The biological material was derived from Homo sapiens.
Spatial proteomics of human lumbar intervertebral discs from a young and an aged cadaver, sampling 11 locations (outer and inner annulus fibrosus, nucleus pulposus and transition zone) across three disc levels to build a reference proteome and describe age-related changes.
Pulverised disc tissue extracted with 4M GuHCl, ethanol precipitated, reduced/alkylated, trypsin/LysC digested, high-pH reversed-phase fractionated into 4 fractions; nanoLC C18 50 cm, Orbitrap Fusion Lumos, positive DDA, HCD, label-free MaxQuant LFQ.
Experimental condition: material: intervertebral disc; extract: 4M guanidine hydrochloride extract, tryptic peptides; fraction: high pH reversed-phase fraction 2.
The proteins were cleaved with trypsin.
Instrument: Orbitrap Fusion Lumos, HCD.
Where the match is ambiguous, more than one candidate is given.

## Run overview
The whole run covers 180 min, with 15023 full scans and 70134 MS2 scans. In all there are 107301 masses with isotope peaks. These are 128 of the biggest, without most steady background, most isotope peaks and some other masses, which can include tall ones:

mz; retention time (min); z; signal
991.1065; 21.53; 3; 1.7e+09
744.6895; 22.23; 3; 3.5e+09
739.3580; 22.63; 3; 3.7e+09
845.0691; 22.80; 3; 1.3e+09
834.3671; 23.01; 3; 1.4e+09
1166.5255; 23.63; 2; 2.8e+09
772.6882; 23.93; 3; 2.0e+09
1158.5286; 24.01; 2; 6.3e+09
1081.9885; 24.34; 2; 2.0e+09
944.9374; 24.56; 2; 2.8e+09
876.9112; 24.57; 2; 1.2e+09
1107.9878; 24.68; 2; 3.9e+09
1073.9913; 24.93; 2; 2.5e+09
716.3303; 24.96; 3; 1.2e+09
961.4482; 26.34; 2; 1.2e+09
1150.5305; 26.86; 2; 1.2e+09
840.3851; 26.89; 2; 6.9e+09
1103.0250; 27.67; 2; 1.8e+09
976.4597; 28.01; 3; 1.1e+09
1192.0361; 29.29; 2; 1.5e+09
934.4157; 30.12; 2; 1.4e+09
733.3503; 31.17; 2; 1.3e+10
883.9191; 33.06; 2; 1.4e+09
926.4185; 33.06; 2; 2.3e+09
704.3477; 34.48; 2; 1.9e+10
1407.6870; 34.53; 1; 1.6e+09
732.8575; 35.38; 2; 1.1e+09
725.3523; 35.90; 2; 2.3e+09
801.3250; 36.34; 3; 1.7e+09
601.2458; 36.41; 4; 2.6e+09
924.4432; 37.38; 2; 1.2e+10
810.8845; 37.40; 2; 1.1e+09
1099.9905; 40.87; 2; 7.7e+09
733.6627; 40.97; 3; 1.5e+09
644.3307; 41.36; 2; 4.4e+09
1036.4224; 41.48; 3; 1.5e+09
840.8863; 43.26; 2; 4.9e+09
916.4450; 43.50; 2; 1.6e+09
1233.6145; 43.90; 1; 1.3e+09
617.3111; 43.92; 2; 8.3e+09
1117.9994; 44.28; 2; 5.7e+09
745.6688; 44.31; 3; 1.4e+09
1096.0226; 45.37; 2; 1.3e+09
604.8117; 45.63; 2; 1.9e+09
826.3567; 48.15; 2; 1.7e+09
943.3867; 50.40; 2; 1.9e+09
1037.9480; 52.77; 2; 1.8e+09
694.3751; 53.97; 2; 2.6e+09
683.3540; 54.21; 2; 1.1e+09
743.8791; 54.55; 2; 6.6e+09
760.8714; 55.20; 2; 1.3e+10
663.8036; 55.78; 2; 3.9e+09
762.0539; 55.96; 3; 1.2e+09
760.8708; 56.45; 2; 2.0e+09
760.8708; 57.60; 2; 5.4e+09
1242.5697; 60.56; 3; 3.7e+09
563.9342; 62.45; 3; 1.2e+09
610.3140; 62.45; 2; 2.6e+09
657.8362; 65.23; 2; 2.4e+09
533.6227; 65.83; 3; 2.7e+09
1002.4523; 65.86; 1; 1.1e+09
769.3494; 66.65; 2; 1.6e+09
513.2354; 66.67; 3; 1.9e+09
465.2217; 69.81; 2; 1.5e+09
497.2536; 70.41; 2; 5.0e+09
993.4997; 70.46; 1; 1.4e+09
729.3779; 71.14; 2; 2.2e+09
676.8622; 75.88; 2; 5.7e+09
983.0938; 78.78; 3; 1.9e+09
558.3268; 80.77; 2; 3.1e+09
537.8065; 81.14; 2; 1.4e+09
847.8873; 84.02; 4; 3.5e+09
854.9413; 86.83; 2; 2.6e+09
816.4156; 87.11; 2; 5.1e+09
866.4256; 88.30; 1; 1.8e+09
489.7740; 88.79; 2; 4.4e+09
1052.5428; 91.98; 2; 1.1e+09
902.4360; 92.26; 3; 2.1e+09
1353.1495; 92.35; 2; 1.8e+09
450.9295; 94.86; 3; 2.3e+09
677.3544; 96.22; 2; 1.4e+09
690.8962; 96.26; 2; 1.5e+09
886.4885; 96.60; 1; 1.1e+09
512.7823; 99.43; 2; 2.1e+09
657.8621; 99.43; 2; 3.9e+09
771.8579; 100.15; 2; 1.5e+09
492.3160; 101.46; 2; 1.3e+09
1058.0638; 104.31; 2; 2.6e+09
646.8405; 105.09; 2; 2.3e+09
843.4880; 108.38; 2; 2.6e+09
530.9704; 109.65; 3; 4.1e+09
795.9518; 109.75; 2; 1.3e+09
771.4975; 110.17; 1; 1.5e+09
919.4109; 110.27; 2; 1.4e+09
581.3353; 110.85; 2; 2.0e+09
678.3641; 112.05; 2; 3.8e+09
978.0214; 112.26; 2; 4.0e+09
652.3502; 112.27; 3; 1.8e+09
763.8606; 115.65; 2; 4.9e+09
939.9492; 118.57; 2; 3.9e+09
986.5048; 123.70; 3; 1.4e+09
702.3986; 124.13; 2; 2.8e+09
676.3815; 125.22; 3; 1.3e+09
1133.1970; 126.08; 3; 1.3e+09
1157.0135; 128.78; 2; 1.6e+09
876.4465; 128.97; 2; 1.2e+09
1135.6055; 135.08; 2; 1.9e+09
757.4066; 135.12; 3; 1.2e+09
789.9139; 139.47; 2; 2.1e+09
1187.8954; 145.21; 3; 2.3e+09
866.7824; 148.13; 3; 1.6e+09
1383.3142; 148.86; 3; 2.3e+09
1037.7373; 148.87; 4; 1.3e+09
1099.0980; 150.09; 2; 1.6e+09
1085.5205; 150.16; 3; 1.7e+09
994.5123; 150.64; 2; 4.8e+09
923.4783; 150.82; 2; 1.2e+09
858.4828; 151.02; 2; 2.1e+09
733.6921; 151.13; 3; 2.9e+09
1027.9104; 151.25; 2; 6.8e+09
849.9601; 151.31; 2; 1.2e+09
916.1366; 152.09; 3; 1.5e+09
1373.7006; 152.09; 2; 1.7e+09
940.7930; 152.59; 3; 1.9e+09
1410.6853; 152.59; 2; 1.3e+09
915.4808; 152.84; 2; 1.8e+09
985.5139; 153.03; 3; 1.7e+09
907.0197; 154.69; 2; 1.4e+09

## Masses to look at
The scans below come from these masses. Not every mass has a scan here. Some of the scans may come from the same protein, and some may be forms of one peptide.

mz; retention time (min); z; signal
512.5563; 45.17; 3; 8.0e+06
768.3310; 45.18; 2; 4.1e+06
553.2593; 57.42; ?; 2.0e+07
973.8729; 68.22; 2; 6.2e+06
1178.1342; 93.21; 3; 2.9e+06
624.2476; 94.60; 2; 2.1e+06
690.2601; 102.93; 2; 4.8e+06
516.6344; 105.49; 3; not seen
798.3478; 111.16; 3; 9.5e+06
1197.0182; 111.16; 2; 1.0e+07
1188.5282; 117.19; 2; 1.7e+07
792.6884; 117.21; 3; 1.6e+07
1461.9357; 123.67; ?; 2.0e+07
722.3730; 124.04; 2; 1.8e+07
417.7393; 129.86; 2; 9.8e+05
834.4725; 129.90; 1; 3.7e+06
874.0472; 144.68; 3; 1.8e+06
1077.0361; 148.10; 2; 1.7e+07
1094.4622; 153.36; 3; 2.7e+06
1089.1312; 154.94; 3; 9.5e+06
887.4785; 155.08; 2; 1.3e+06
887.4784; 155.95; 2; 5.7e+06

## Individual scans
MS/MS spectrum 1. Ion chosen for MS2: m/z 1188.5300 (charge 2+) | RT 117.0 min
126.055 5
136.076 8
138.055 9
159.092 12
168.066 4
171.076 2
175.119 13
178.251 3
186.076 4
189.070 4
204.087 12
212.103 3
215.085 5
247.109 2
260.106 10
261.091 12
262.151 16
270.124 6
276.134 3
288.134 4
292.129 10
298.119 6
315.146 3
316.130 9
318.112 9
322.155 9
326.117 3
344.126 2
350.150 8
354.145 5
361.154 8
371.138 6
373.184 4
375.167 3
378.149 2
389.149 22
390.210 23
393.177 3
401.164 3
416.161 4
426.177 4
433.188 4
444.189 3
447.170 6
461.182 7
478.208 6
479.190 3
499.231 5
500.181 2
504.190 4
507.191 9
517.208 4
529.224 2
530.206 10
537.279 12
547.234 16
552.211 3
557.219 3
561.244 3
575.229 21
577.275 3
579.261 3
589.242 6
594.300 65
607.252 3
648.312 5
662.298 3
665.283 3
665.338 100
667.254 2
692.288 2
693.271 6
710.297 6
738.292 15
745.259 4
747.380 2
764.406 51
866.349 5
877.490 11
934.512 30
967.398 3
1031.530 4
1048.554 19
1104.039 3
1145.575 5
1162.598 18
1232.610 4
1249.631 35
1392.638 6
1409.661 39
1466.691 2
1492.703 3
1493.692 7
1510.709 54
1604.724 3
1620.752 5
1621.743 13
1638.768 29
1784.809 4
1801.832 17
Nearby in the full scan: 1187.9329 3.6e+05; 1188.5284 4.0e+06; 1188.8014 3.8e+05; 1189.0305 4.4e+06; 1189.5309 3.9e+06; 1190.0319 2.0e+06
ID: AGMEWYQTC[+57.0215]SNNGLVAGFQSR 99%
Source protein: Dermatopontin (DPT, Q07507)
Explained peaks: 136.08 is immonium Y, 159.09 is immonium W, 175.12 is y1, 189.07 is internal GM, 260.11 is b3, 261.09 is internal ME, 262.15 is y2, 276.13 is internal FQ, 288.13 is internal EW-CO, 292.13 is internal YQ, 298.12 is internal EW-H2O, 316.13 is internal EW, 318.11 is internal GME, 322.16 is internal WY-CO, 350.15 is internal WY, 361.15 is a4, 371.14 is b4-H2O, 373.18 is y3-NH3, 375.17 is internal YQT-H2O, 389.15 is b4, 390.21 is y3, 393.18 is internal YQT, 447.17 is internal MEW, 461.18 is internal EWY-H2O, 478.21 is internal WYQ, 479.19 is internal EWY, 504.19 is internal GMEW, 537.28 is y4, 547.23 is a5, 557.22 is b5-H2O, 575.23 is b5, 577.28 is y5-NH3, 579.26 is internal WYQT, 594.30 is y5, 607.25 is internal EWYQ, 648.31 is y6-NH3, 665.34 is y6, 710.30 is a6, 738.29 is b6, 747.38 is y7-NH3, 764.41 is y7, 866.35 is b7, 877.49 is y8, 934.51 is y9, 967.40 is b8, 1031.53 is y10-NH3, 1048.55 is y10, 1145.58 is y11-NH3, 1162.60 is y11, 1232.61 is y12-NH3, 1249.63 is y12, 1392.64 is y13-NH3, 1409.66 is y13, 1492.70 is y14-H2O, 1493.69 is y14-NH3, 1510.71 is y14, 1620.75 is y15-H2O, 1621.74 is y15-NH3, 1638.77 is y15, 1784.81 is y16-NH3, 1801.83 is y16

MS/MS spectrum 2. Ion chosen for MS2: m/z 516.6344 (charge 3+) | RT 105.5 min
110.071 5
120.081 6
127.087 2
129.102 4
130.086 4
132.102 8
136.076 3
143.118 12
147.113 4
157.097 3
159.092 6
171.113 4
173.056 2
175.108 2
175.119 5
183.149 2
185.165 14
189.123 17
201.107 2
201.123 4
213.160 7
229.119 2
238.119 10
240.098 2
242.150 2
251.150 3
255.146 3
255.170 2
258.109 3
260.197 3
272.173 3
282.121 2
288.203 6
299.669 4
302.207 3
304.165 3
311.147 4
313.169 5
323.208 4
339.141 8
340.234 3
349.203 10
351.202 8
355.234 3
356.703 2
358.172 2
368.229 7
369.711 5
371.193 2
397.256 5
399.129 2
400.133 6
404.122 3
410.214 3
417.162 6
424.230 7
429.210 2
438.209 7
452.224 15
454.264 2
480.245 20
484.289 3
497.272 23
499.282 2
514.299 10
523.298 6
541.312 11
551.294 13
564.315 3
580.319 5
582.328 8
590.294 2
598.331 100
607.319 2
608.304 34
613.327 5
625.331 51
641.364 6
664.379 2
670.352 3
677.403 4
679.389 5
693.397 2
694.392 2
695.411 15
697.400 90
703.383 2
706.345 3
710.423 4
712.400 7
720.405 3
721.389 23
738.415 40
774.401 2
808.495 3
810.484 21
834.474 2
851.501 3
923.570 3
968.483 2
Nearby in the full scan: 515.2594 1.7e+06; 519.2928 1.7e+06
ID: [+26.0157]-DIGAKNILVHSLNK 35%; something unlisted 65%
Source protein: Protein strawberry notch homolog 1 (SBNO1, A3KN83), if the peptide is right
Explained peaks: 110.07 is immonium H, 129.10 is y1-H2O, 130.09 is y1-NH3, 143.12 is internal IG-CO, 147.11 is y1, 171.11 is internal IG, 185.17 is internal LV-CO, 201.12 is internal SL, 213.16 is internal LV, 242.15 is internal IGA, 299.67 is y5++, 304.17 is b6-H2O++, 313.17 is b6++, 349.20 is y6++, 369.71 is b7++, 452.22 is internal HSLN, 580.32 is y5-H2O, 598.33 is y5, 607.32 is b6-H2O, 608.30 is b6-NH3, 625.33 is b6, 679.39 is y6-H2O, 695.41 is y13-NH3++, 697.40 is y6, 710.42 is a7, 720.41 is b7-H2O, 721.39 is b7-NH3, 738.42 is b7, 810.48 is y7, 834.47 is b8-NH3, 851.50 is b8, 923.57 is y8

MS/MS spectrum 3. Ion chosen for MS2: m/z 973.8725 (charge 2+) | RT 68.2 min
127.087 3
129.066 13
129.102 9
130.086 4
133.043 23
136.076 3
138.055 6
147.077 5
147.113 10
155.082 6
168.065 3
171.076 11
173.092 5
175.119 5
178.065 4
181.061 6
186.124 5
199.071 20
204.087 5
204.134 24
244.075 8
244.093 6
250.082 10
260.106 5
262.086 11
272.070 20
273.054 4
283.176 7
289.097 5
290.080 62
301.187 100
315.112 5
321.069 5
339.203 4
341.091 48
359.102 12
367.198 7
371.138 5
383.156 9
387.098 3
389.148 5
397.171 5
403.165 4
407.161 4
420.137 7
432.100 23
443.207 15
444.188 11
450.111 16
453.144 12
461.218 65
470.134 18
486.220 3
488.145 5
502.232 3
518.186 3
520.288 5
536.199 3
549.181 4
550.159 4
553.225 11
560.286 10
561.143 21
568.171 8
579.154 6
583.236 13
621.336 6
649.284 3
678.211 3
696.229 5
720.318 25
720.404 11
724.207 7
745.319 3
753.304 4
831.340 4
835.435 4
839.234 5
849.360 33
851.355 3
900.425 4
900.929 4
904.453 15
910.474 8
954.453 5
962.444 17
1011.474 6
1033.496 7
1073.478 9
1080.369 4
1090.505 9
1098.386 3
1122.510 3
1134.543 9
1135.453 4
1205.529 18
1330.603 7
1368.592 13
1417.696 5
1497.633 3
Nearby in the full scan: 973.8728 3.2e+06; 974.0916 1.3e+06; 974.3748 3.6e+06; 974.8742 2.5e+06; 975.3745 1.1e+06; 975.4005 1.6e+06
ID: EC[+57.0215]C[+57.0215]EYDQIEC[+57.0215]VC[+57.0215]PGK 99%
Source protein: Inactive serine protease PAMR1 (PAMR1, Q6UXH9)
Explained peaks: 127.09 is internal PG-CO, 129.10 is y1-H2O, 130.09 is y1-NH3, 133.04 is immonium C(cam), 136.08 is immonium Y, 147.11 is y1, 155.08 is internal PG, 186.12 is y2-H2O, 204.13 is y2, 244.09 is internal DQ, 260.11 is internal C[+57.0215]V, 262.09 is a2, 272.07 is b2-H2O, 283.18 is y3-H2O, 290.08 is b2, 301.19 is y3, 315.11 is internal C[+57.0215]PG, 321.07 is internal C[+57.0215]C[+57.0215], 371.14 is internal EC[+57.0215]V-H2O, 389.15 is internal EC[+57.0215]V, 403.17 is internal IEC[+57.0215], 420.14 is internal C[+57.0215]VC[+57.0215], 432.10 is b3-H2O, 443.21 is y4-H2O, 444.19 is y4-NH3, 450.11 is b3, 453.14 is internal C[+57.0215]EY, 461.22 is y4, 486.22 is internal DQIE, 502.23 is internal IEC[+57.0215]V, 536.20 is internal EYDQ, 549.18 is internal EC[+57.0215]VC[+57.0215], 560.29 is y5, 561.14 is b4-H2O, 568.17 is internal C[+57.0215]EYD, 579.15 is b4, 720.32 is y6, 724.21 is b5-H2O, 839.23 is b6-H2O, 849.36 is y7, 962.44 is y8, 1073.48 is y9-NH3, 1080.37 is b8-H2O, 1090.51 is y9, 1098.39 is b8, 1205.53 is y10, 1368.59 is y11, 1497.63 is y12

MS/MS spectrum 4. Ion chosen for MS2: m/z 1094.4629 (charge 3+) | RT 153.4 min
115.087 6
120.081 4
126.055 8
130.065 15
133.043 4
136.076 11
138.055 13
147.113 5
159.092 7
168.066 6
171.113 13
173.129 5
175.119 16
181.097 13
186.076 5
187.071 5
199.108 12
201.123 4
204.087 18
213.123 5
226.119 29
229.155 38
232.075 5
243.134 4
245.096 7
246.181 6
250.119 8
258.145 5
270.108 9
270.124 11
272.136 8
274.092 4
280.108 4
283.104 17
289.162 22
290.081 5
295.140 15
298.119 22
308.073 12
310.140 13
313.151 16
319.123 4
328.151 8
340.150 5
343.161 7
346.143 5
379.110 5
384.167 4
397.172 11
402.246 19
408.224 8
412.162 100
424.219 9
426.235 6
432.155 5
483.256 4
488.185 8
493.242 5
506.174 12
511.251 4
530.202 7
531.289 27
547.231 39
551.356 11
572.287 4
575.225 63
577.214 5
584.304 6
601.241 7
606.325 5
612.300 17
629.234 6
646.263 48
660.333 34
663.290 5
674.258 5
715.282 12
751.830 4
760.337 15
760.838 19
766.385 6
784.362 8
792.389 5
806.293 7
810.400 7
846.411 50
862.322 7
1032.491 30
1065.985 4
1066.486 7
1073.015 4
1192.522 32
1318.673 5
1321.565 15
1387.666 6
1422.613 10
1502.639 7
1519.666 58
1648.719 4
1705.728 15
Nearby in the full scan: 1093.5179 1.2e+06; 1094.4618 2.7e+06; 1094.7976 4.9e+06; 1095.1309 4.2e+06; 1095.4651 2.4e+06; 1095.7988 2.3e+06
ID: [-17.0265]-QWNYAC[+57.0215]M[+15.9949]PTPQSLGEPTEC[+57.0215]WWEEINR 99%
Source protein: Dermatopontin (DPT, Q07507)
Explained peaks: 133.04 is immonium C(cam), 136.08 is immonium Y, 159.09 is immonium W, 171.11 is internal LG, 173.13 is internal SL-CO, 175.12 is y1, 181.10 is internal PT-H2O, 187.07 is internal GE, 199.11 is internal PT, 201.12 is internal SL, 226.12 is internal PQ, 232.08 is internal AC[+57.0215], 243.13 is internal EI, 245.10 is internal M[+15.9949]P, 258.15 is internal SLG, 270.12 is a2, 272.14 is y2-NH3, 280.11 is b2-H2O, 289.16 is y2, 290.08 is internal EC[+57.0215], 295.14 is internal PQS-H2O, 298.12 is b2, 308.07 is internal C[+57.0215]M[+15.9949], 310.14 is internal EPT-H2O, 313.15 is internal PQS, 328.15 is internal EPT, 346.14 is internal M[+15.9949]PT, 379.11 is internal AC[+57.0215]M[+15.9949], 384.17 is a3, 402.25 is y3, 412.16 is b3, 424.22 is internal PTPQ, 426.24 is internal PQSL, 483.26 is internal PQSLG, 488.19 is internal PTEC[+57.0215], 506.17 is internal C[+57.0215]M[+15.9949]PT, 511.25 is internal PTPQS, 531.29 is y4, 547.23 is a4, 575.23 is b4, 612.30 is internal PQSLGE, 629.23 is b5-NH3, 646.26 is b5, 660.33 is y5, 674.26 is internal PTEC[+57.0215]W, 751.83 is y11-NH3++, 760.34 is y11++, 760.84 is y11++ isotope, 806.29 is b6, 846.41 is y6, 1032.49 is y7, 1065.99 is y17++, 1066.49 is y17++ isotope, 1192.52 is y8, 1321.57 is y9, 1422.61 is y10, 1502.64 is y11-NH3, 1519.67 is y11, 1648.72 is y12, 1705.73 is y13

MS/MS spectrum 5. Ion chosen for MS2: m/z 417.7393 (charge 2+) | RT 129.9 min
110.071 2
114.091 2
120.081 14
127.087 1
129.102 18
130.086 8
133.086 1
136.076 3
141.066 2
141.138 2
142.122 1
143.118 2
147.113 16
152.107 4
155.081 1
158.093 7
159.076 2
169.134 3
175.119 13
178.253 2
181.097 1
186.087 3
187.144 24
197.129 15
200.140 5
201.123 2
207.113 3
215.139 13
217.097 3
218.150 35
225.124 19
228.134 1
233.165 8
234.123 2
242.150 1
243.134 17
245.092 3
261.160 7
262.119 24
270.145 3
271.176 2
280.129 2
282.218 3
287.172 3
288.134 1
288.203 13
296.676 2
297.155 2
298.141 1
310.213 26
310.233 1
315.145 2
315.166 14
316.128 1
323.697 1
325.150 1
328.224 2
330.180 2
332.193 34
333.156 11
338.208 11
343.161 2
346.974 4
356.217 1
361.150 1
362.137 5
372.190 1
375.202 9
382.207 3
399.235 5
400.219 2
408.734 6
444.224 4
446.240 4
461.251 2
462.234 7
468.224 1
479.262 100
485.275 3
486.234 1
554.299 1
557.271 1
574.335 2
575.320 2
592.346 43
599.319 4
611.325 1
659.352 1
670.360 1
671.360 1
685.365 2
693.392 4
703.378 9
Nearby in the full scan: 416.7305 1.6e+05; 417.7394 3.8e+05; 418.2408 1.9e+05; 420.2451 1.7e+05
ID: EIIFNAK 98%
Source protein: Leucine-rich repeat transmembrane protein CCDC168 (CCDC168, Q8NDH2)
Explained peaks: 120.08 is immonium F, 129.10 is y1-H2O, 130.09 is y1-NH3, 147.11 is y1, 158.09 is internal NA-CO, 186.09 is internal NA, 200.14 is y2-H2O, 201.12 is y2-NH3, 215.14 is a2, 218.15 is y2, 225.12 is b2-H2O, 233.17 is internal IF-CO, 234.12 is internal FN-CO, 243.13 is b2, 261.16 is internal IF, 262.12 is internal FN, 296.68 is y5++, 315.17 is y3-NH3, 328.22 is a3, 332.19 is y3, 333.16 is internal FNA, 338.21 is b3-H2O, 356.22 is b3, 375.20 is internal IFN, 408.73 is precursor-H2O++, 446.24 is internal IFNA, 461.25 is y4-H2O, 462.23 is y4-NH3, 479.26 is y4, 485.28 is b4-H2O, 575.32 is y5-NH3, 592.35 is y5, 599.32 is b5-H2O, 670.36 is b6-H2O

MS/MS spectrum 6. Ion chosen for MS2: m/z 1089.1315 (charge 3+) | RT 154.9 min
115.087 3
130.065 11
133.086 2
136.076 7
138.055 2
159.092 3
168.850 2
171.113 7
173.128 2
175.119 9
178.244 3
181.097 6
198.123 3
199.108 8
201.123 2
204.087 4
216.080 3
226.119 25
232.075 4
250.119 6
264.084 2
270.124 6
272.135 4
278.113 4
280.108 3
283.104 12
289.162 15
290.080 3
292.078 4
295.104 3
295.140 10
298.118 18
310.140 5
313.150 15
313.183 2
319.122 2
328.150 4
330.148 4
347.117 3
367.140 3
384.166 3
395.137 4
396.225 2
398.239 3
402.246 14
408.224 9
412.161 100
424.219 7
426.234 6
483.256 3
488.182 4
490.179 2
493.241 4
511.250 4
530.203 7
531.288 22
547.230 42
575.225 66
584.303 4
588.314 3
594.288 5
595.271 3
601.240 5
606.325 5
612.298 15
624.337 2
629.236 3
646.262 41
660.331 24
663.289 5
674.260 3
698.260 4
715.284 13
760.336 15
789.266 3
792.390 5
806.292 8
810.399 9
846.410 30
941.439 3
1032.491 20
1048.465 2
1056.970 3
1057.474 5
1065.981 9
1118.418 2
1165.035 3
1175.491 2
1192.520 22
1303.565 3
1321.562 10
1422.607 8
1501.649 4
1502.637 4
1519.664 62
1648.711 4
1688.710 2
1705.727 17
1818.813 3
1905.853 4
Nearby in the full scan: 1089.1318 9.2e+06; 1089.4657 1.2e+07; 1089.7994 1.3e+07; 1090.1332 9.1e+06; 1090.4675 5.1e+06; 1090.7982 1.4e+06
Relative to scan 4, this peptide measures about 15.99 Da lighter. Shared peaks include scan 4's y8, y9, y10, y11, y11++, y12, y13 and y17++.
ID: [-17.0265]-QWNYAC[+57.0215]MPTPQSLGEPTEC[+57.0215]WWEEINR 99%
Source protein: Dermatopontin (DPT, Q07507)
Explained peaks: 136.08 is immonium Y, 159.09 is immonium W, 171.11 is internal LG, 173.13 is internal SL-CO, 175.12 is y1, 181.10 is internal PT-H2O, 198.12 is internal PQ-CO, 199.11 is internal PT, 201.12 is internal SL, 226.12 is internal PQ, 232.08 is internal AC[+57.0215], 250.12 is internal NY-CO, 264.08 is internal C[+57.0215]M-CO, 270.12 is a2, 272.14 is y2-NH3, 278.11 is internal NY, 280.11 is b2-H2O, 289.16 is y2, 290.08 is internal EC[+57.0215], 292.08 is internal C[+57.0215]M, 295.14 is internal PQS-H2O, 298.12 is b2, 310.14 is internal EPT-H2O, 313.15 is internal PQS, 319.12 is internal C[+57.0215]W-CO, 328.15 is internal EPT, 330.15 is internal MPT, 347.12 is internal C[+57.0215]W, 384.17 is a3, 395.14 is b3-NH3, 402.25 is y3, 412.16 is b3, 424.22 is internal PTPQ, 426.23 is internal PQSL, 483.26 is internal PQSLG, 488.18 is internal PTEC[+57.0215], 490.18 is internal C[+57.0215]MPT, 511.25 is internal PTPQS, 531.29 is y4, 547.23 is a4, 575.23 is b4, 612.30 is internal PQSLGE, 624.34 is internal PTPQSL, 629.24 is b5-NH3, 646.26 is b5, 660.33 is y5, 674.26 is internal PTEC[+57.0215]W, 760.34 is y11++, 789.27 is b6-NH3, 806.29 is b6, 846.41 is y6, 1032.49 is y7, 1056.97 is y17-H2O++, 1057.47 is y17-NH3++, 1065.98 is y17++, 1165.04 is y19++, 1175.49 is y8-NH3, 1192.52 is y8, 1321.56 is y9, 1422.61 is y10, 1501.65 is y11-H2O, 1502.64 is y11-NH3, 1519.66 is y11, 1648.71 is y12, 1688.71 is y13-NH3, 1705.73 is y13, 1818.81 is y14, 1905.85 is y15

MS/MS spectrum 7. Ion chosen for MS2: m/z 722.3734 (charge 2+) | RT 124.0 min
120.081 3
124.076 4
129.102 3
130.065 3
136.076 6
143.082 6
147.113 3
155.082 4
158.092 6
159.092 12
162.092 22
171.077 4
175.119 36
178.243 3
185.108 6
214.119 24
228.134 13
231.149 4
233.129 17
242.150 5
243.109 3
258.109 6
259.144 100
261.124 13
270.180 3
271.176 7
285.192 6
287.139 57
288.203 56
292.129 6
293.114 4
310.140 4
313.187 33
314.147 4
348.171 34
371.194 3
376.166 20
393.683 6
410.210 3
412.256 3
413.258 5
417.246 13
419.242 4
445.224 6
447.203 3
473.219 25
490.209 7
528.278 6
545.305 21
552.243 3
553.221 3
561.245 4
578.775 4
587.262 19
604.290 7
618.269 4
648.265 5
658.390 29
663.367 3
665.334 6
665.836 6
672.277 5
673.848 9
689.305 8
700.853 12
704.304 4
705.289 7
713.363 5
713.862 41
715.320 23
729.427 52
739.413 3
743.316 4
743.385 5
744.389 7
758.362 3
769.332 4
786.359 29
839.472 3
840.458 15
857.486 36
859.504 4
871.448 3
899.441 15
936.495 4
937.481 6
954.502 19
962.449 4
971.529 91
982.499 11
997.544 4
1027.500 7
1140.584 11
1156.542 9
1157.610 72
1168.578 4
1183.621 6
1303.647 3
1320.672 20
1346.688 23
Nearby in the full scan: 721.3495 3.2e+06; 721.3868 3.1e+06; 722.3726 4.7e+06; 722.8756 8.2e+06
ID: Q[+0.9840]KQ[+0.9840]AEQALQELR 65%; KQ[+0.9840]Q[+0.9840]AEQALQELR 35%
These differ by one swap of neighbours.
Source protein: Interferon-induced very large GTPase 1 (GVINP1, Q7Z2Y8), if the peptide is right
Explained peaks, assuming the first: 158.09 is y1-NH3, 175.12 is y1, 271.18 is y2-NH3, 288.20 is y2, 313.19 is internal QAL, 371.19 is internal LQE, 393.68 is b7++, 417.25 is y3, 528.28 is y4-NH3, 545.31 is y4, 578.78 is b10++, 587.26 is b5, 658.39 is y5, 713.36 is precursor-H2O++, 713.86 is precursor-NH3++, 715.32 is b6, 729.43 is y6, 758.36 is a7, 769.33 is b7-NH3, 786.36 is b7, 839.47 is y7-H2O, 840.46 is y7-NH3, 857.49 is y7, 871.45 is a8, 899.44 is b8, 1027.50 is b9, 1156.54 is b10, 1168.58 is y10-H2O

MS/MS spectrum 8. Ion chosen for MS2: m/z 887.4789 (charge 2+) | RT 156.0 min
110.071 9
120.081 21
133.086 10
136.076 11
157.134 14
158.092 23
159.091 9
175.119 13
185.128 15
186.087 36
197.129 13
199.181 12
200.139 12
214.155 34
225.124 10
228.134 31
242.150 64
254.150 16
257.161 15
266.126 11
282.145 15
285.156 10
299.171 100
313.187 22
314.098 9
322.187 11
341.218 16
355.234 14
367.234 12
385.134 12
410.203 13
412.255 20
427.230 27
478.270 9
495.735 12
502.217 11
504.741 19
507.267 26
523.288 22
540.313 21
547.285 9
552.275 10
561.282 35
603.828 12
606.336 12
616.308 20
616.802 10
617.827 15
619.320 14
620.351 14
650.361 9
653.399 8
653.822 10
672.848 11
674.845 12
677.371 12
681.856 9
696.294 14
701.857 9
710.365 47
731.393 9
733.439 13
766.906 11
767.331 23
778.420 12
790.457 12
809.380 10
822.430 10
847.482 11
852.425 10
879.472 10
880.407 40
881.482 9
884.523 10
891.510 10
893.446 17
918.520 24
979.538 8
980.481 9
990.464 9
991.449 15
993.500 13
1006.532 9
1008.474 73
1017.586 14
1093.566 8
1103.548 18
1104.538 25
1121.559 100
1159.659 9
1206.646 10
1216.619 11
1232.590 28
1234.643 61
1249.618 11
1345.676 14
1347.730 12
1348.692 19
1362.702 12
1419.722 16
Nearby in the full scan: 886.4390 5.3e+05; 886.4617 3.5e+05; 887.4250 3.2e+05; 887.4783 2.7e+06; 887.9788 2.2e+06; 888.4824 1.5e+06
ID: LAGLGLQQLDE[+57.0215]GLFSR 45%; LAGLGLQQLD[+57.0215]EGLFSR 25%; something unlisted 30%
These differ only in where the modification sits.
Source protein: Vasorin (VASN, Q6EMK4), if the peptide is right
Explained peaks, assuming the first: 120.08 is immonium F, 157.13 is a2, 158.09 is y1-NH3, 175.12 is y1, 185.13 is b2, 214.16 is a3, 228.13 is internal GLG, 242.15 is b3, 299.17 is internal GLQ, 341.22 is internal GLGL, 355.23 is b4, 412.26 is b5, 427.23 is internal GLQQ, 552.28 is y9-H2O++, 561.28 is y9++, 616.31 is y10-H2O++, 616.80 is y10-NH3++, 653.40 is b7, 672.85 is y11-H2O++, 681.86 is y11++, 701.86 is y12-NH3++, 710.37 is y12++, 766.91 is y13++, 822.43 is y15-NH3++, 993.50 is y8, 1103.55 is y9-H2O, 1104.54 is y9-NH3, 1121.56 is y9, 1232.59 is y10-NH3, 1234.64 is b12-H2O, 1249.62 is y10, 1345.68 is y11-NH3, 1347.73 is b13-H2O, 1362.70 is y11, 1419.72 is y12

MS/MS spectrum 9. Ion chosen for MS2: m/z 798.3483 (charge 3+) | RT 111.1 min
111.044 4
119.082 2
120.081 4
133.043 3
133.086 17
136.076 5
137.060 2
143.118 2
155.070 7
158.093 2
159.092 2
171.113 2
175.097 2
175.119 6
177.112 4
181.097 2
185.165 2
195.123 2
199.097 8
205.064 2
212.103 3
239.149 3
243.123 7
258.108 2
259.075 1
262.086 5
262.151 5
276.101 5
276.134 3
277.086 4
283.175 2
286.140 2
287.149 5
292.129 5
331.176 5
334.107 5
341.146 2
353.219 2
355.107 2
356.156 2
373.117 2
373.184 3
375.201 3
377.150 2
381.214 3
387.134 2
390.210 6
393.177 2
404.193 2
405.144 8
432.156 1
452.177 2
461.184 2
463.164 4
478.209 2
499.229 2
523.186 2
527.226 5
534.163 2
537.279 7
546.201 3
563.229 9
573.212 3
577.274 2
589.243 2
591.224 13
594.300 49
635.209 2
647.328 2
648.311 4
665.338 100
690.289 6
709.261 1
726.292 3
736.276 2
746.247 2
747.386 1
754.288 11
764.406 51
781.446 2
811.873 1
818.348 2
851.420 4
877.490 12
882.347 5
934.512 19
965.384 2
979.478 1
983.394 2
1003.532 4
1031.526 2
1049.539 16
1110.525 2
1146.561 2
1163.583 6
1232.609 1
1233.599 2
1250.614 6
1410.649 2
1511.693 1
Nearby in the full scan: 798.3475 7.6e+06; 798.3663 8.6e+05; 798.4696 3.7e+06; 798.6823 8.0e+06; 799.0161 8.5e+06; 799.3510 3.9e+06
Compared with scan 1, the neutral mass is about 16.98 Da heavier. Shared peaks include that scan's y2, y3, y4, y5, y6, y7, y8 and y9.
ID: AGM[+15.9949]EWYQTC[+57.0215]SNN[+0.9840]GLVAGFQSR 99%
Source protein: Dermatopontin (DPT, Q07507)
Explained peaks: 120.08 is immonium F, 133.04 is immonium C(cam), 136.08 is immonium Y, 143.12 is internal GL-CO, 158.09 is y1-NH3, 159.09 is immonium W, 171.11 is internal GL, 175.12 is y1, 205.06 is internal GM[+15.9949], 212.10 is b3-CH4SO, 259.08 is internal M[+15.9949]E-H2O, 262.09 is internal TC[+57.0215], 262.15 is y2, 276.10 is b3, 276.13 is internal FQ, 277.09 is internal M[+15.9949]E, 286.14 is internal N[+0.9840]GL, 292.13 is internal YQ, 334.11 is internal GM[+15.9949]E, 341.15 is b4-CH4SO, 373.18 is y3-NH3, 375.20 is internal VAGF, 377.15 is a4, 387.13 is b4-H2O, 390.21 is y3, 393.18 is internal YQT, 404.19 is internal AGFQ, 405.14 is b4, 463.16 is internal M[+15.9949]EW, 478.21 is internal WYQ, 527.23 is b5-CH4SO, 537.28 is y4, 563.23 is a5, 573.21 is b5-H2O, 577.27 is y5-NH3, 591.22 is b5, 594.30 is y5, 647.33 is y6-H2O, 648.31 is y6-NH3, 665.34 is y6, 690.29 is b6-CH4SO, 726.29 is a6, 736.28 is b6-H2O, 747.39 is y7-NH3, 754.29 is b6, 764.41 is y7, 811.87 is y15-NH3++, 818.35 is b7-CH4SO, 877.49 is y8, 882.35 is b7, 934.51 is y9, 965.38 is b8-H2O, 983.39 is b8, 1031.53 is y10-H2O, 1049.54 is y10, 1146.56 is y11-NH3, 1163.58 is y11, 1232.61 is y12-H2O, 1233.60 is y12-NH3, 1250.61 is y12, 1410.65 is y13, 1511.69 is y14

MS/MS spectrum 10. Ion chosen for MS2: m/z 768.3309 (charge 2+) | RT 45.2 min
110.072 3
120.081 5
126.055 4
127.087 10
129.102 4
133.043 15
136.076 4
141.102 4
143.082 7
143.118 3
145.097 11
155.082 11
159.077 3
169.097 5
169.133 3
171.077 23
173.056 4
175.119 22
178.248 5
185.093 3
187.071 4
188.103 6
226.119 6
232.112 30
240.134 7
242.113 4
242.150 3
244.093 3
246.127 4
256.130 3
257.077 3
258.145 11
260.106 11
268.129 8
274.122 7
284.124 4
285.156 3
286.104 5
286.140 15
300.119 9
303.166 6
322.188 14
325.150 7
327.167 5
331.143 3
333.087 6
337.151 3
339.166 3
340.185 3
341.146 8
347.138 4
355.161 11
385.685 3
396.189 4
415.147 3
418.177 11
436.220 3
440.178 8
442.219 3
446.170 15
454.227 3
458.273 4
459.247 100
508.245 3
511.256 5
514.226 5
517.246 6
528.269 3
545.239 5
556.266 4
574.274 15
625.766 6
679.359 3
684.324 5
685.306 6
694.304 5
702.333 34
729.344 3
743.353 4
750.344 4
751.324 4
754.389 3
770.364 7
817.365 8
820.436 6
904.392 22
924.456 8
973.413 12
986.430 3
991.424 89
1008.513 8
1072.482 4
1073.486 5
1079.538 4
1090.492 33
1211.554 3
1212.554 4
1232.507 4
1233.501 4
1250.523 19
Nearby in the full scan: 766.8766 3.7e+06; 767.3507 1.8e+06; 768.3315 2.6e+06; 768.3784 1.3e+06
ID: N[+0.9840]GIC[+57.0215]VSSDQN[+0.9840]HFR 98%
Source protein: Dickkopf-related protein 1 (DKK1, O94907)
Explained peaks: 110.07 is immonium H, 120.08 is immonium F, 133.04 is immonium C(cam), 173.06 is b2, 175.12 is y1, 232.11 is internal C[+57.0215]V-CO, 244.09 is internal DQ, 246.13 is internal IC[+57.0215]-CO, 258.15 is a3, 260.11 is internal C[+57.0215]V, 268.13 is b3-H2O, 274.12 is internal IC[+57.0215], 286.14 is b3, 322.19 is y2, 331.14 is internal GIC[+57.0215], 347.14 is internal C[+57.0215]VS, 418.18 is a4, 442.22 is y3-NH3, 446.17 is b4, 459.25 is y3, 517.25 is a5, 545.24 is b5, 556.27 is y4-H2O, 574.27 is y4, 625.77 is y10++, 685.31 is y5-NH3, 702.33 is y5, 817.37 is y6, 904.39 is y7, 973.41 is y8-H2O, 991.42 is y8, 1072.48 is y9-H2O, 1073.49 is y9-H2O isotope, 1090.49 is y9, 1232.51 is y10-H2O, 1233.50 is y10-NH3, 1250.52 is y10

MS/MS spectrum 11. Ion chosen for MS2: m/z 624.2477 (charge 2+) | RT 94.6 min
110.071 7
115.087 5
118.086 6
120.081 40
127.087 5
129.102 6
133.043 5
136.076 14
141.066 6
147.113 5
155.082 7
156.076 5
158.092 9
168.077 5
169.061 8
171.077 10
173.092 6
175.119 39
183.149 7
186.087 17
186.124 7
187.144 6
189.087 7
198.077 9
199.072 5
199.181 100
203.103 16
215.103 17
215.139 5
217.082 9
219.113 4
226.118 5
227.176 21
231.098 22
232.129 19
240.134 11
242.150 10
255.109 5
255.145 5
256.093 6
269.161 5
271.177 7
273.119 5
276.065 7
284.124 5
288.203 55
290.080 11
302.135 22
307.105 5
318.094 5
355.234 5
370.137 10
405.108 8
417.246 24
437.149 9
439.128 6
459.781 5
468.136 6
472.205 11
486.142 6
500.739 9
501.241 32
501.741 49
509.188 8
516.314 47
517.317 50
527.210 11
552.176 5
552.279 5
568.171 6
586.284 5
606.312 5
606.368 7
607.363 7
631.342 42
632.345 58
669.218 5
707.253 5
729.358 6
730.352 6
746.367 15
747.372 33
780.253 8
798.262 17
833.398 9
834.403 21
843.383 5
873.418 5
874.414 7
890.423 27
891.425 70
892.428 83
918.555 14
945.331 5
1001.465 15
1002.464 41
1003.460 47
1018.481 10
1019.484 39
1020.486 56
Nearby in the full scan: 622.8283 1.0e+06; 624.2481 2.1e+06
ID: TEYDC[+57.0215]EFANV 90%
Source protein: Dermatopontin (DPT, Q07507)
Explained peaks: 118.09 is y1, 120.08 is immonium F, 133.04 is immonium C(cam), 136.08 is immonium Y, 203.10 is a2, 215.10 is y2-NH3, 231.10 is b2, 232.13 is y2, 509.19 is b4, 669.22 is b5, 780.25 is b6-H2O, 798.26 is b6, 945.33 is b7

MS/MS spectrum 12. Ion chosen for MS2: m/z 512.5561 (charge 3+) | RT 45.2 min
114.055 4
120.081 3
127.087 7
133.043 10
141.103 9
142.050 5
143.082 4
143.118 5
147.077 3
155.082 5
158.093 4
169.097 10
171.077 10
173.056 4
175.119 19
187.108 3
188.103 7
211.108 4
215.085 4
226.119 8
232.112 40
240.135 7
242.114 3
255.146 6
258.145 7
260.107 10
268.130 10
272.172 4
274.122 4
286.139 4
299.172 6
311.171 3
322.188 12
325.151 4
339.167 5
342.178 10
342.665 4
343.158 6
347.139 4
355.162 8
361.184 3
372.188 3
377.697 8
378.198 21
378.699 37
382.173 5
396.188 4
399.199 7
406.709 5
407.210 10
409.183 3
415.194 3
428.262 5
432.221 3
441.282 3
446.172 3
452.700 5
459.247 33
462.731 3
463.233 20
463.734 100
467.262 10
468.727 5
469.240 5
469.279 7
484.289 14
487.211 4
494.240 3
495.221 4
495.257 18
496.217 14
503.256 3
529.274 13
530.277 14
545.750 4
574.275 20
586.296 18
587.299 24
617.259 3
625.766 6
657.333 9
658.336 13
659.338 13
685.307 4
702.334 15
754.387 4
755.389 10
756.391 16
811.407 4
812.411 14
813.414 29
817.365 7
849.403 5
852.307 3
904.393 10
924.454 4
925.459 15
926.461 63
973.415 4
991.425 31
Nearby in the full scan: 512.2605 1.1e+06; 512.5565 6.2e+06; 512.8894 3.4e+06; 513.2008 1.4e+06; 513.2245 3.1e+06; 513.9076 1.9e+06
Same neutral mass as scan 10, at another charge and at about the same time. Shared peaks include scan 10's y2, y3, y4, y5, y6, y7, y8 and y10++.
ID: N[+0.9840]GIC[+57.0215]VSSDQN[+0.9840]HFR 98%
Source protein: Dickkopf-related protein 1 (DKK1, O94907)
Explained peaks: 120.08 is immonium F, 133.04 is immonium C(cam), 158.09 is y1-NH3, 173.06 is b2, 175.12 is y1, 258.15 is a3, 268.13 is b3-H2O, 286.14 is b3, 322.19 is y2, 343.16 is y5-NH3++, 347.14 is internal C[+57.0215]VS, 409.18 is y6++, 446.17 is b4, 452.70 is y7++, 459.25 is y3, 487.21 is y8-H2O++, 496.22 is y8++, 545.75 is y9++, 574.28 is y4, 617.26 is y10-NH3++, 625.77 is y10++, 685.31 is y5-NH3, 702.33 is y5, 817.37 is y6, 904.39 is y7, 973.42 is y8-H2O, 991.43 is y8

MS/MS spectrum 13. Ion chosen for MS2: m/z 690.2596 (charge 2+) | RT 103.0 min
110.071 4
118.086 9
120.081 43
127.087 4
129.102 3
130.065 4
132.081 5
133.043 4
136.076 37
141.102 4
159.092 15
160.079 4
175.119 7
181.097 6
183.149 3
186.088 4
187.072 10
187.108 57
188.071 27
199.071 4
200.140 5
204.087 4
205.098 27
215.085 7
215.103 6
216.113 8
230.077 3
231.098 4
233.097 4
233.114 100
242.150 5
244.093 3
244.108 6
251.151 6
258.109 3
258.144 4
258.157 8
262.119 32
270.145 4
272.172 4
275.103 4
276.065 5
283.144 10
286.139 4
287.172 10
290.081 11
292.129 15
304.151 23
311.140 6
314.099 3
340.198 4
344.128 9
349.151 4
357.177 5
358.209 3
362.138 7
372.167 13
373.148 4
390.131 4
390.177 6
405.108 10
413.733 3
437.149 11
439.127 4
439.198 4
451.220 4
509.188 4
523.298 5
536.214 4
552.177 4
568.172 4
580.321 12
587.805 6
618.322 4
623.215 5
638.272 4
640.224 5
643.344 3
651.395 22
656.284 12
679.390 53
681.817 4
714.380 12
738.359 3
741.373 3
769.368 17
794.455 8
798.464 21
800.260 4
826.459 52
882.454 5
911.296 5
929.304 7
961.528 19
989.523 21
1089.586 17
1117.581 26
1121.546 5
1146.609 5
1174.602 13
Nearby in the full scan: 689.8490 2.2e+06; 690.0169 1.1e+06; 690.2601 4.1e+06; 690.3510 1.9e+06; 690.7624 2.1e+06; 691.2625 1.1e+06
ID: MTEYDC[+57.0215]EFAN[+0.9840]V 99%
Source protein: Dermatopontin (DPT, Q07507)
Explained peaks: 118.09 is y1, 120.08 is immonium F, 133.04 is immonium C(cam), 136.08 is immonium Y, 215.09 is b2-H2O, 215.10 is y2-H2O, 233.10 is b2, 233.11 is y2, 286.14 is y3-H2O, 304.15 is y3, 344.13 is b3-H2O, 362.14 is b3, 405.11 is internal DC[+57.0215]E, 437.15 is internal C[+57.0215]EF, 439.13 is internal YDC[+57.0215], 451.22 is y4, 509.19 is internal TEYD, 552.18 is internal DC[+57.0215]EF, 568.17 is internal EYDC[+57.0215], 640.22 is b5, 800.26 is b6, 911.30 is b7-H2O, 929.30 is b7

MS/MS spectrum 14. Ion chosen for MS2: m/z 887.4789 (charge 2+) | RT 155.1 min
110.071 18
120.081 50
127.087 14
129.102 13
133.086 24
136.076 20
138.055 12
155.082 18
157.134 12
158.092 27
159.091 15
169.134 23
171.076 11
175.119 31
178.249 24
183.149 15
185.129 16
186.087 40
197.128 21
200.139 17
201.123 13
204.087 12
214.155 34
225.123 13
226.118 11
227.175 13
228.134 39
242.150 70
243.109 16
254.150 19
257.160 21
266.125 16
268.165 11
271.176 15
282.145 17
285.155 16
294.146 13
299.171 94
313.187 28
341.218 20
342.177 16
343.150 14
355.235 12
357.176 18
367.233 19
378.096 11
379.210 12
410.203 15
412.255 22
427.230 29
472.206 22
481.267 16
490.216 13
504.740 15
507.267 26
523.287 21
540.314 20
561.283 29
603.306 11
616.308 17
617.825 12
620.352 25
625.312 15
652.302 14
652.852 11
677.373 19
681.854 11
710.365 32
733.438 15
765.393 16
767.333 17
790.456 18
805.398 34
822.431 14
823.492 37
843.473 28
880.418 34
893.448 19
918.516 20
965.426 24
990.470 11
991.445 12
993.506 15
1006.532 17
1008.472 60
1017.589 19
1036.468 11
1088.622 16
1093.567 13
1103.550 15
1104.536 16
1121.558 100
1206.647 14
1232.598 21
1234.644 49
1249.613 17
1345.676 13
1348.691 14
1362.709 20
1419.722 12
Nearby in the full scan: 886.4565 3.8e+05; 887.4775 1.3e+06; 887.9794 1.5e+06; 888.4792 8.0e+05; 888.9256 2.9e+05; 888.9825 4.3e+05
ID: LAGLGLQQLDE[+57.0215]GLFSR 70%; something unlisted 30%
Source protein: Vasorin (VASN, Q6EMK4), if the peptide is right
Explained peaks: 120.08 is immonium F, 157.13 is a2, 158.09 is y1-NH3, 175.12 is y1, 185.13 is b2, 214.16 is a3, 228.13 is internal GLG, 242.15 is b3, 299.17 is internal GLQ, 341.22 is internal GLGL, 355.24 is b4, 357.18 is internal QLD, 412.26 is b5, 427.23 is internal GLQQ, 472.21 is internal LDE[+57.0215]G, 561.28 is y9++, 616.31 is y10-H2O++, 625.31 is y10++, 681.85 is y11++, 710.37 is y12++, 765.39 is y6, 880.42 is y7, 993.51 is y8, 1103.55 is y9-H2O, 1104.54 is y9-NH3, 1121.56 is y9, 1232.60 is y10-NH3, 1234.64 is b12-H2O, 1249.61 is y10, 1345.68 is y11-NH3, 1362.71 is y11, 1419.72 is y12

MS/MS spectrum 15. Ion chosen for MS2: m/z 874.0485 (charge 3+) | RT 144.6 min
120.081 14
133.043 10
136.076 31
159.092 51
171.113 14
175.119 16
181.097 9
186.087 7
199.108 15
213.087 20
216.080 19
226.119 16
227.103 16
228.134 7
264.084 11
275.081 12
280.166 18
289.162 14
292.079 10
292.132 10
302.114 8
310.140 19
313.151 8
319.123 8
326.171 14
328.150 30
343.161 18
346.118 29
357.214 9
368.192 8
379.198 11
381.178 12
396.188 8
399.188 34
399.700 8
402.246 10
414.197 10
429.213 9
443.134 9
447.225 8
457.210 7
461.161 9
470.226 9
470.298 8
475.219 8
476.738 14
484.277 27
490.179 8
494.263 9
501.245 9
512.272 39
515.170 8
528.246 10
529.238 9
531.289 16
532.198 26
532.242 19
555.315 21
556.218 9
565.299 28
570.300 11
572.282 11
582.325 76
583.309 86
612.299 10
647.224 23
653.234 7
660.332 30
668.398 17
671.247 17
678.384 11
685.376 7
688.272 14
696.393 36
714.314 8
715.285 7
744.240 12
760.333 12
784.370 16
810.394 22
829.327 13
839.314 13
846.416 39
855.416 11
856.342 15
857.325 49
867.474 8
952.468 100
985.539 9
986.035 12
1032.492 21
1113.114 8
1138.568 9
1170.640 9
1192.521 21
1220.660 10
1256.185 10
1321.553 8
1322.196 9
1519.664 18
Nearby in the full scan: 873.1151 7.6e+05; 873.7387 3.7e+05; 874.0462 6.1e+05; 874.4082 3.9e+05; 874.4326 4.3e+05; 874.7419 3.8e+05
Compared with scan 6, this peptide measures about 645.25 Da lighter. Shared peaks include scan 6's y4, y5, y6, y7, y8, y9, y11 and y11++.
ID: C[+57.0215]MPTPQSLGEPTEC[+57.0215]WWEEINR 99%
Source protein: Dermatopontin (DPT, Q07507)
Explained peaks: 133.04 is a1, 159.09 is immonium W, 175.12 is y1, 264.08 is a2, 289.16 is y2, 292.08 is b2, 402.25 is y3, 490.18 is b4, 531.29 is y4, 660.33 is y5, 715.29 is b6, 760.33 is y11++, 846.42 is y6, 1032.49 is y7, 1192.52 is y8, 1321.55 is y9, 1519.66 is y11

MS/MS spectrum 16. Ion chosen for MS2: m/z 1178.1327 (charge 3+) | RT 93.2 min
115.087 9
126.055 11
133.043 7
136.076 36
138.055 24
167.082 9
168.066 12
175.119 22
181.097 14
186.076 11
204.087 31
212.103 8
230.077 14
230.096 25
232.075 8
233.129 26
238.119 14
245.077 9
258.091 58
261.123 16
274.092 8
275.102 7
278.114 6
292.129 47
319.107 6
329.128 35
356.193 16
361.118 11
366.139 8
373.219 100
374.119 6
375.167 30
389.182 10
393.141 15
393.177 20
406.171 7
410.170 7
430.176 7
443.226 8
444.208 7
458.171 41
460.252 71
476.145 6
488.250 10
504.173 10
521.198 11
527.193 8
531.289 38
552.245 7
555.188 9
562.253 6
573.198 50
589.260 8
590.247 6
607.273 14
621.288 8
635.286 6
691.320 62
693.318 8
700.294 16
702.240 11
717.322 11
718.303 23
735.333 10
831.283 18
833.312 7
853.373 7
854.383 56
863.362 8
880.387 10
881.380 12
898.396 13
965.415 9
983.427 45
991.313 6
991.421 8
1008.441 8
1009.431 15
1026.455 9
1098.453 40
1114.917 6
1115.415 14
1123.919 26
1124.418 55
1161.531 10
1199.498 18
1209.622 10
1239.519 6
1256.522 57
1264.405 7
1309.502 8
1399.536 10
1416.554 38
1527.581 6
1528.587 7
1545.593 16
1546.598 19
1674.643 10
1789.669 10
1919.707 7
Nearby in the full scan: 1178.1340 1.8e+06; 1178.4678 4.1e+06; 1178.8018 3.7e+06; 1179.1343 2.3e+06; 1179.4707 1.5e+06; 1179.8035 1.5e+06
ID: YQTIDNYQPYPC[+57.0215]AEDEEC[+57.0215]GTDEYC[+57.0215]ASPTR 99%
Source protein: Dickkopf-related protein 1 (DKK1, O94907)
Explained peaks: 133.04 is immonium C(cam), 136.08 is immonium Y, 175.12 is y1, 230.08 is internal DN, 230.10 is internal PC[+57.0215]-CO, 232.08 is internal C[+57.0215]A, 233.13 is internal PY-CO, 245.08 is internal ED, 258.09 is internal PC[+57.0215], 261.12 is internal PY, 275.10 is b2-NH3, 278.11 is internal NY, 292.13 is b2, 319.11 is internal C[+57.0215]GT, 329.13 is internal PC[+57.0215]A, 356.19 is y3-NH3, 361.12 is internal C[+57.0215]AE, 373.22 is y3, 374.12 is internal EDE, 375.17 is b3-H2O, 389.18 is internal YQP, 393.14 is internal DNY, 393.18 is b3, 406.17 is internal NYQ, 443.23 is y4-NH3, 444.21 is internal TIDN, 458.17 is internal PC[+57.0215]AE, 460.25 is y4, 476.15 is internal C[+57.0215]AED, 488.25 is b4-H2O, 521.20 is internal DNYQ, 531.29 is y5, 552.25 is internal YQPY, 573.20 is internal PC[+57.0215]AED, 621.29 is b5, 691.32 is y6, 702.24 is internal PC[+57.0215]AEDE, 717.32 is b6-H2O, 718.30 is b6-NH3, 735.33 is b6, 854.38 is y7, 880.39 is b7-H2O, 898.40 is b7, 965.42 is y8-H2O, 983.43 is y8, 1008.44 is b8-H2O, 1009.43 is b8-NH3, 1026.46 is b8, 1098.45 is y9, 1114.92 is y19-H2O++, 1115.42 is y19-NH3++, 1123.92 is y19++, 1124.42 is y19++ isotope, 1199.50 is y10, 1256.52 is y11, 1309.50 is y22-NH3++, 1399.54 is y23++, 1416.55 is y12, 1527.58 is y13-H2O, 1528.59 is y13-H2O isotope, 1545.59 is y13, 1546.60 is y13 isotope, 1674.64 is y14, 1789.67 is y15

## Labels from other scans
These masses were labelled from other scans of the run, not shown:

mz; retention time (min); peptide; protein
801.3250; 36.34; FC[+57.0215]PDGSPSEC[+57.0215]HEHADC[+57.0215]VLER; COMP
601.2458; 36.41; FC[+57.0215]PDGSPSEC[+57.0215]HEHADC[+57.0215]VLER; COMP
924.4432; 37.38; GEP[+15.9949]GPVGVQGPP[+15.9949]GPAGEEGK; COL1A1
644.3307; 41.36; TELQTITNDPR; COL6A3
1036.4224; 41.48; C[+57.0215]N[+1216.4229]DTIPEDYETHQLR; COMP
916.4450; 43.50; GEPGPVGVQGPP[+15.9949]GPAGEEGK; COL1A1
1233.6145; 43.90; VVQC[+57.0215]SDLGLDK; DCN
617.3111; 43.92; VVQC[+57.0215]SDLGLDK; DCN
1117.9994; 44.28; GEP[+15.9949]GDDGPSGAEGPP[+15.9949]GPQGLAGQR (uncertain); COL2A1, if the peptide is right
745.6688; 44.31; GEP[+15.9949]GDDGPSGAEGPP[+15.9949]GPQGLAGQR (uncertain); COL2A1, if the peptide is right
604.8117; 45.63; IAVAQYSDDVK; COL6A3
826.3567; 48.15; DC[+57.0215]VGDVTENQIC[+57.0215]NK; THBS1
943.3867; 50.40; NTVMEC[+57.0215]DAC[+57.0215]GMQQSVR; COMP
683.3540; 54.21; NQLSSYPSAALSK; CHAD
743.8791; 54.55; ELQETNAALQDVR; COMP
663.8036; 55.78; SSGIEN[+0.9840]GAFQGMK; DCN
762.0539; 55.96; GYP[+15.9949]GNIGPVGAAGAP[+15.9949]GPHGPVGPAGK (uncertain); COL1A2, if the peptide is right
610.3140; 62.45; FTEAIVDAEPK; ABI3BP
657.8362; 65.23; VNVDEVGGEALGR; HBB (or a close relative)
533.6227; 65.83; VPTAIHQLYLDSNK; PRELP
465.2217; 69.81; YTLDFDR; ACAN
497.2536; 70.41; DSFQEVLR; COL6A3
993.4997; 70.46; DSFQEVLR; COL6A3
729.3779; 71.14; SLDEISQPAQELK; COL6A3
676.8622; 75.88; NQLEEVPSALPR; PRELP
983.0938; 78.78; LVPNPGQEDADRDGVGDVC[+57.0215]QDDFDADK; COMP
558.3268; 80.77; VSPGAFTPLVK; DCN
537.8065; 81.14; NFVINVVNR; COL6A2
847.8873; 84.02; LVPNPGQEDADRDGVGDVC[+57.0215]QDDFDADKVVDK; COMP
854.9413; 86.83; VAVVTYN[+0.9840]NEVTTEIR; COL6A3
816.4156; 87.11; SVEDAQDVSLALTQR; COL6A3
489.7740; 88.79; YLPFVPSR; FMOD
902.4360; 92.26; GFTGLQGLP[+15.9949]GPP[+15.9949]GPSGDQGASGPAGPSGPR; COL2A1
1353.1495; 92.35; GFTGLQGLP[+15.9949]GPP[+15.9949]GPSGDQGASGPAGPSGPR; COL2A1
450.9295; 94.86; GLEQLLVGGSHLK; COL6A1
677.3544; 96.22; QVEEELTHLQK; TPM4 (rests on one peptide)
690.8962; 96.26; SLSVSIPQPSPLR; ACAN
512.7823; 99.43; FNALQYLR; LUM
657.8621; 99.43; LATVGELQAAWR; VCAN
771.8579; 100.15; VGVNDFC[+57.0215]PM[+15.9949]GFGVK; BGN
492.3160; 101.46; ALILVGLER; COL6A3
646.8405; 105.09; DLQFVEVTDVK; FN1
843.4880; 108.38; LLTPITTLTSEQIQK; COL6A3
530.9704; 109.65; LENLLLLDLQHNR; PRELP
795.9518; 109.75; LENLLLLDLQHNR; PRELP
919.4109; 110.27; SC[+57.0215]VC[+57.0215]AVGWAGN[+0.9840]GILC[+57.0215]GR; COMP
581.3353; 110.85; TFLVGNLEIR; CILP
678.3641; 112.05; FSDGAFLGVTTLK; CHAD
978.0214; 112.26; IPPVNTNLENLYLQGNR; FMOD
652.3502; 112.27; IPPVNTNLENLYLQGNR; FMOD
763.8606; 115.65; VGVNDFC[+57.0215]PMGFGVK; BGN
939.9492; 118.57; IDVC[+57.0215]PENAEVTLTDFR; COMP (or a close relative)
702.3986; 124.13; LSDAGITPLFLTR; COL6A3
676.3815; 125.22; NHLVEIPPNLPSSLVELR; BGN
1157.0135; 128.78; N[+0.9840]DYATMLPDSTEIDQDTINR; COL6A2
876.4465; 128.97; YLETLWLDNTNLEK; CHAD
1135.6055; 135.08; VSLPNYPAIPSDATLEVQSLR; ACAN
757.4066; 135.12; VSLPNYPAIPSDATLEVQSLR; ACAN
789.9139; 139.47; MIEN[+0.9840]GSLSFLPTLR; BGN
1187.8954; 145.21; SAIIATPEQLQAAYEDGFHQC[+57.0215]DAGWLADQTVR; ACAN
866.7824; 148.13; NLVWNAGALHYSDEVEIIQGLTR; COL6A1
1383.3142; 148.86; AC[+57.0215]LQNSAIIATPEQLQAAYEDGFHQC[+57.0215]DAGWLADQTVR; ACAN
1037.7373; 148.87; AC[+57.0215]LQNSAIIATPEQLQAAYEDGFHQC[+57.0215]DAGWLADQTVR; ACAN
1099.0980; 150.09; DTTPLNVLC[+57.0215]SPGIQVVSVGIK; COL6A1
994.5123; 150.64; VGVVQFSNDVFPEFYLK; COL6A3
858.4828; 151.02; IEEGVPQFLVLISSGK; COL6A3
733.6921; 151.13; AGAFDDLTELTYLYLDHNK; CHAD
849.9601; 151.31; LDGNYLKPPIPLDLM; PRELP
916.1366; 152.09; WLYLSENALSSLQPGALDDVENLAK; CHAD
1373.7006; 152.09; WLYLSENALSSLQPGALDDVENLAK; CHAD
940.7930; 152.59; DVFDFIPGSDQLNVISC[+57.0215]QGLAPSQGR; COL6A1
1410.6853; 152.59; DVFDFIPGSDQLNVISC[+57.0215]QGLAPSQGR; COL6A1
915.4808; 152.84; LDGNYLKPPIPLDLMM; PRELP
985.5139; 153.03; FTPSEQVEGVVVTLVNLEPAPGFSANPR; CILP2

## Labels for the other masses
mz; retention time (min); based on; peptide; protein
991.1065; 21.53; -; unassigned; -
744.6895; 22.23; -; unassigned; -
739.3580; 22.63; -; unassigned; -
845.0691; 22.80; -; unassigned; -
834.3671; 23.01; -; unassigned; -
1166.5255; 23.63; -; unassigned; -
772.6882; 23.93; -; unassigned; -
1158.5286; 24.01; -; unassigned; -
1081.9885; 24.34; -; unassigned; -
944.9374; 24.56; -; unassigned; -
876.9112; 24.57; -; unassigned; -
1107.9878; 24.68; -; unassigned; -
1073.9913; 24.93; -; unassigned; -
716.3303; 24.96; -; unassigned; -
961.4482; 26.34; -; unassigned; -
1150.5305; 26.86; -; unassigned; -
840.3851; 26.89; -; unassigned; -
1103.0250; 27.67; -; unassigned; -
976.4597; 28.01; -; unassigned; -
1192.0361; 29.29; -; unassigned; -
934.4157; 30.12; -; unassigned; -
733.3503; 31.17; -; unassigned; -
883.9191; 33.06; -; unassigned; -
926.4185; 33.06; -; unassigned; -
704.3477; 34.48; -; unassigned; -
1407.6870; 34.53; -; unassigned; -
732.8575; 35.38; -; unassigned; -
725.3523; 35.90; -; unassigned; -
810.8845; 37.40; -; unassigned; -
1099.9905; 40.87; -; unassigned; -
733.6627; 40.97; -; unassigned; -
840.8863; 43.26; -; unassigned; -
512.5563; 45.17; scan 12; N[+0.9840]GIC[+57.0215]VSSDQN[+0.9840]HFR; DKK1
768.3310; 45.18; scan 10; N[+0.9840]GIC[+57.0215]VSSDQN[+0.9840]HFR; DKK1
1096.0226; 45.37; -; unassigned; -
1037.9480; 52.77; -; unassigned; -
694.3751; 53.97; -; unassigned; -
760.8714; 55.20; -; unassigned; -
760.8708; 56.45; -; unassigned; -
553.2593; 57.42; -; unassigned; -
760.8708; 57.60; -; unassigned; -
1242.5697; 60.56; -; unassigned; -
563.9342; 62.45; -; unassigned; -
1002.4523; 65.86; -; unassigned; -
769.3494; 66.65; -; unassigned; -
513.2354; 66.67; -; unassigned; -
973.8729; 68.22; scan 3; EC[+57.0215]C[+57.0215]EYDQIEC[+57.0215]VC[+57.0215]PGK; PAMR1
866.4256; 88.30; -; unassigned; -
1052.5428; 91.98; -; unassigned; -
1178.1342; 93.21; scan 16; YQTIDNYQPYPC[+57.0215]AEDEEC[+57.0215]GTDEYC[+57.0215]ASPTR; DKK1
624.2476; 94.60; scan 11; TEYDC[+57.0215]EFANV; DPT
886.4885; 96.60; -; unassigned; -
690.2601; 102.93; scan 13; MTEYDC[+57.0215]EFAN[+0.9840]V; DPT
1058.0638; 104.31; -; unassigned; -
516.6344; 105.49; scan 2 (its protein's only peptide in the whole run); [+26.0157]-DIGAKNILVHSLNK (only a guess); SBNO1, if the peptide is right (rests on one peptide)
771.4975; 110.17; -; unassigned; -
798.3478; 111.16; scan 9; AGM[+15.9949]EWYQTC[+57.0215]SNN[+0.9840]GLVAGFQSR; DPT
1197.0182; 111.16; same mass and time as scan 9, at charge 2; AGM[+15.9949]EWYQTC[+57.0215]SNN[+0.9840]GLVAGFQSR; DPT
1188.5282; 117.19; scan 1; AGMEWYQTC[+57.0215]SNNGLVAGFQSR; DPT
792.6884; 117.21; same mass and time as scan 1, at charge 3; AGMEWYQTC[+57.0215]SNNGLVAGFQSR; DPT
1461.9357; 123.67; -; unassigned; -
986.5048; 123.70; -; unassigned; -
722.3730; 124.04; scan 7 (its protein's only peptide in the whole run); Q[+0.9840]KQ[+0.9840]AEQALQELR (uncertain); GVINP1, if the peptide is right (rests on one peptide)
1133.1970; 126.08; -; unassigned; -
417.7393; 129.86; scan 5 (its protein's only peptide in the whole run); EIIFNAK; CCDC168 (rests on one peptide)
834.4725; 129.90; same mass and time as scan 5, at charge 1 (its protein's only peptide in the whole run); EIIFNAK; CCDC168 (rests on one peptide)
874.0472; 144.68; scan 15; C[+57.0215]MPTPQSLGEPTEC[+57.0215]WWEEINR; DPT
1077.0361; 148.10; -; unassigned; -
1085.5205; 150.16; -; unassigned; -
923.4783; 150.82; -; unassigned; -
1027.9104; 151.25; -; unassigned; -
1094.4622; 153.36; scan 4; [-17.0265]-QWNYAC[+57.0215]M[+15.9949]PTPQSLGEPTEC[+57.0215]WWEEINR; DPT
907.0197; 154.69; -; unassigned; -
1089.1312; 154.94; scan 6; [-17.0265]-QWNYAC[+57.0215]MPTPQSLGEPTEC[+57.0215]WWEEINR; DPT
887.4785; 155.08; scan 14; LAGLGLQQLDE[+57.0215]GLFSR (uncertain); VASN, if the peptide is right
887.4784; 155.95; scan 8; LAGLGLQQLDE[+57.0215]GLFSR (only a guess); VASN, if the peptide is right

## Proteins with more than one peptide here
- Scans 1, 4, 6, 9, 11, 13 and 15: 5 peptides of Dermatopontin (DPT, Q07507). These scans cover residues 72-118 and 191-201 of its 201 residues.
- Scans 10, 12 and 16: 2 peptides of Dickkopf-related protein 1 (DKK1, O94907). These scans cover residues 74-102 and 135-147 of its 266 residues.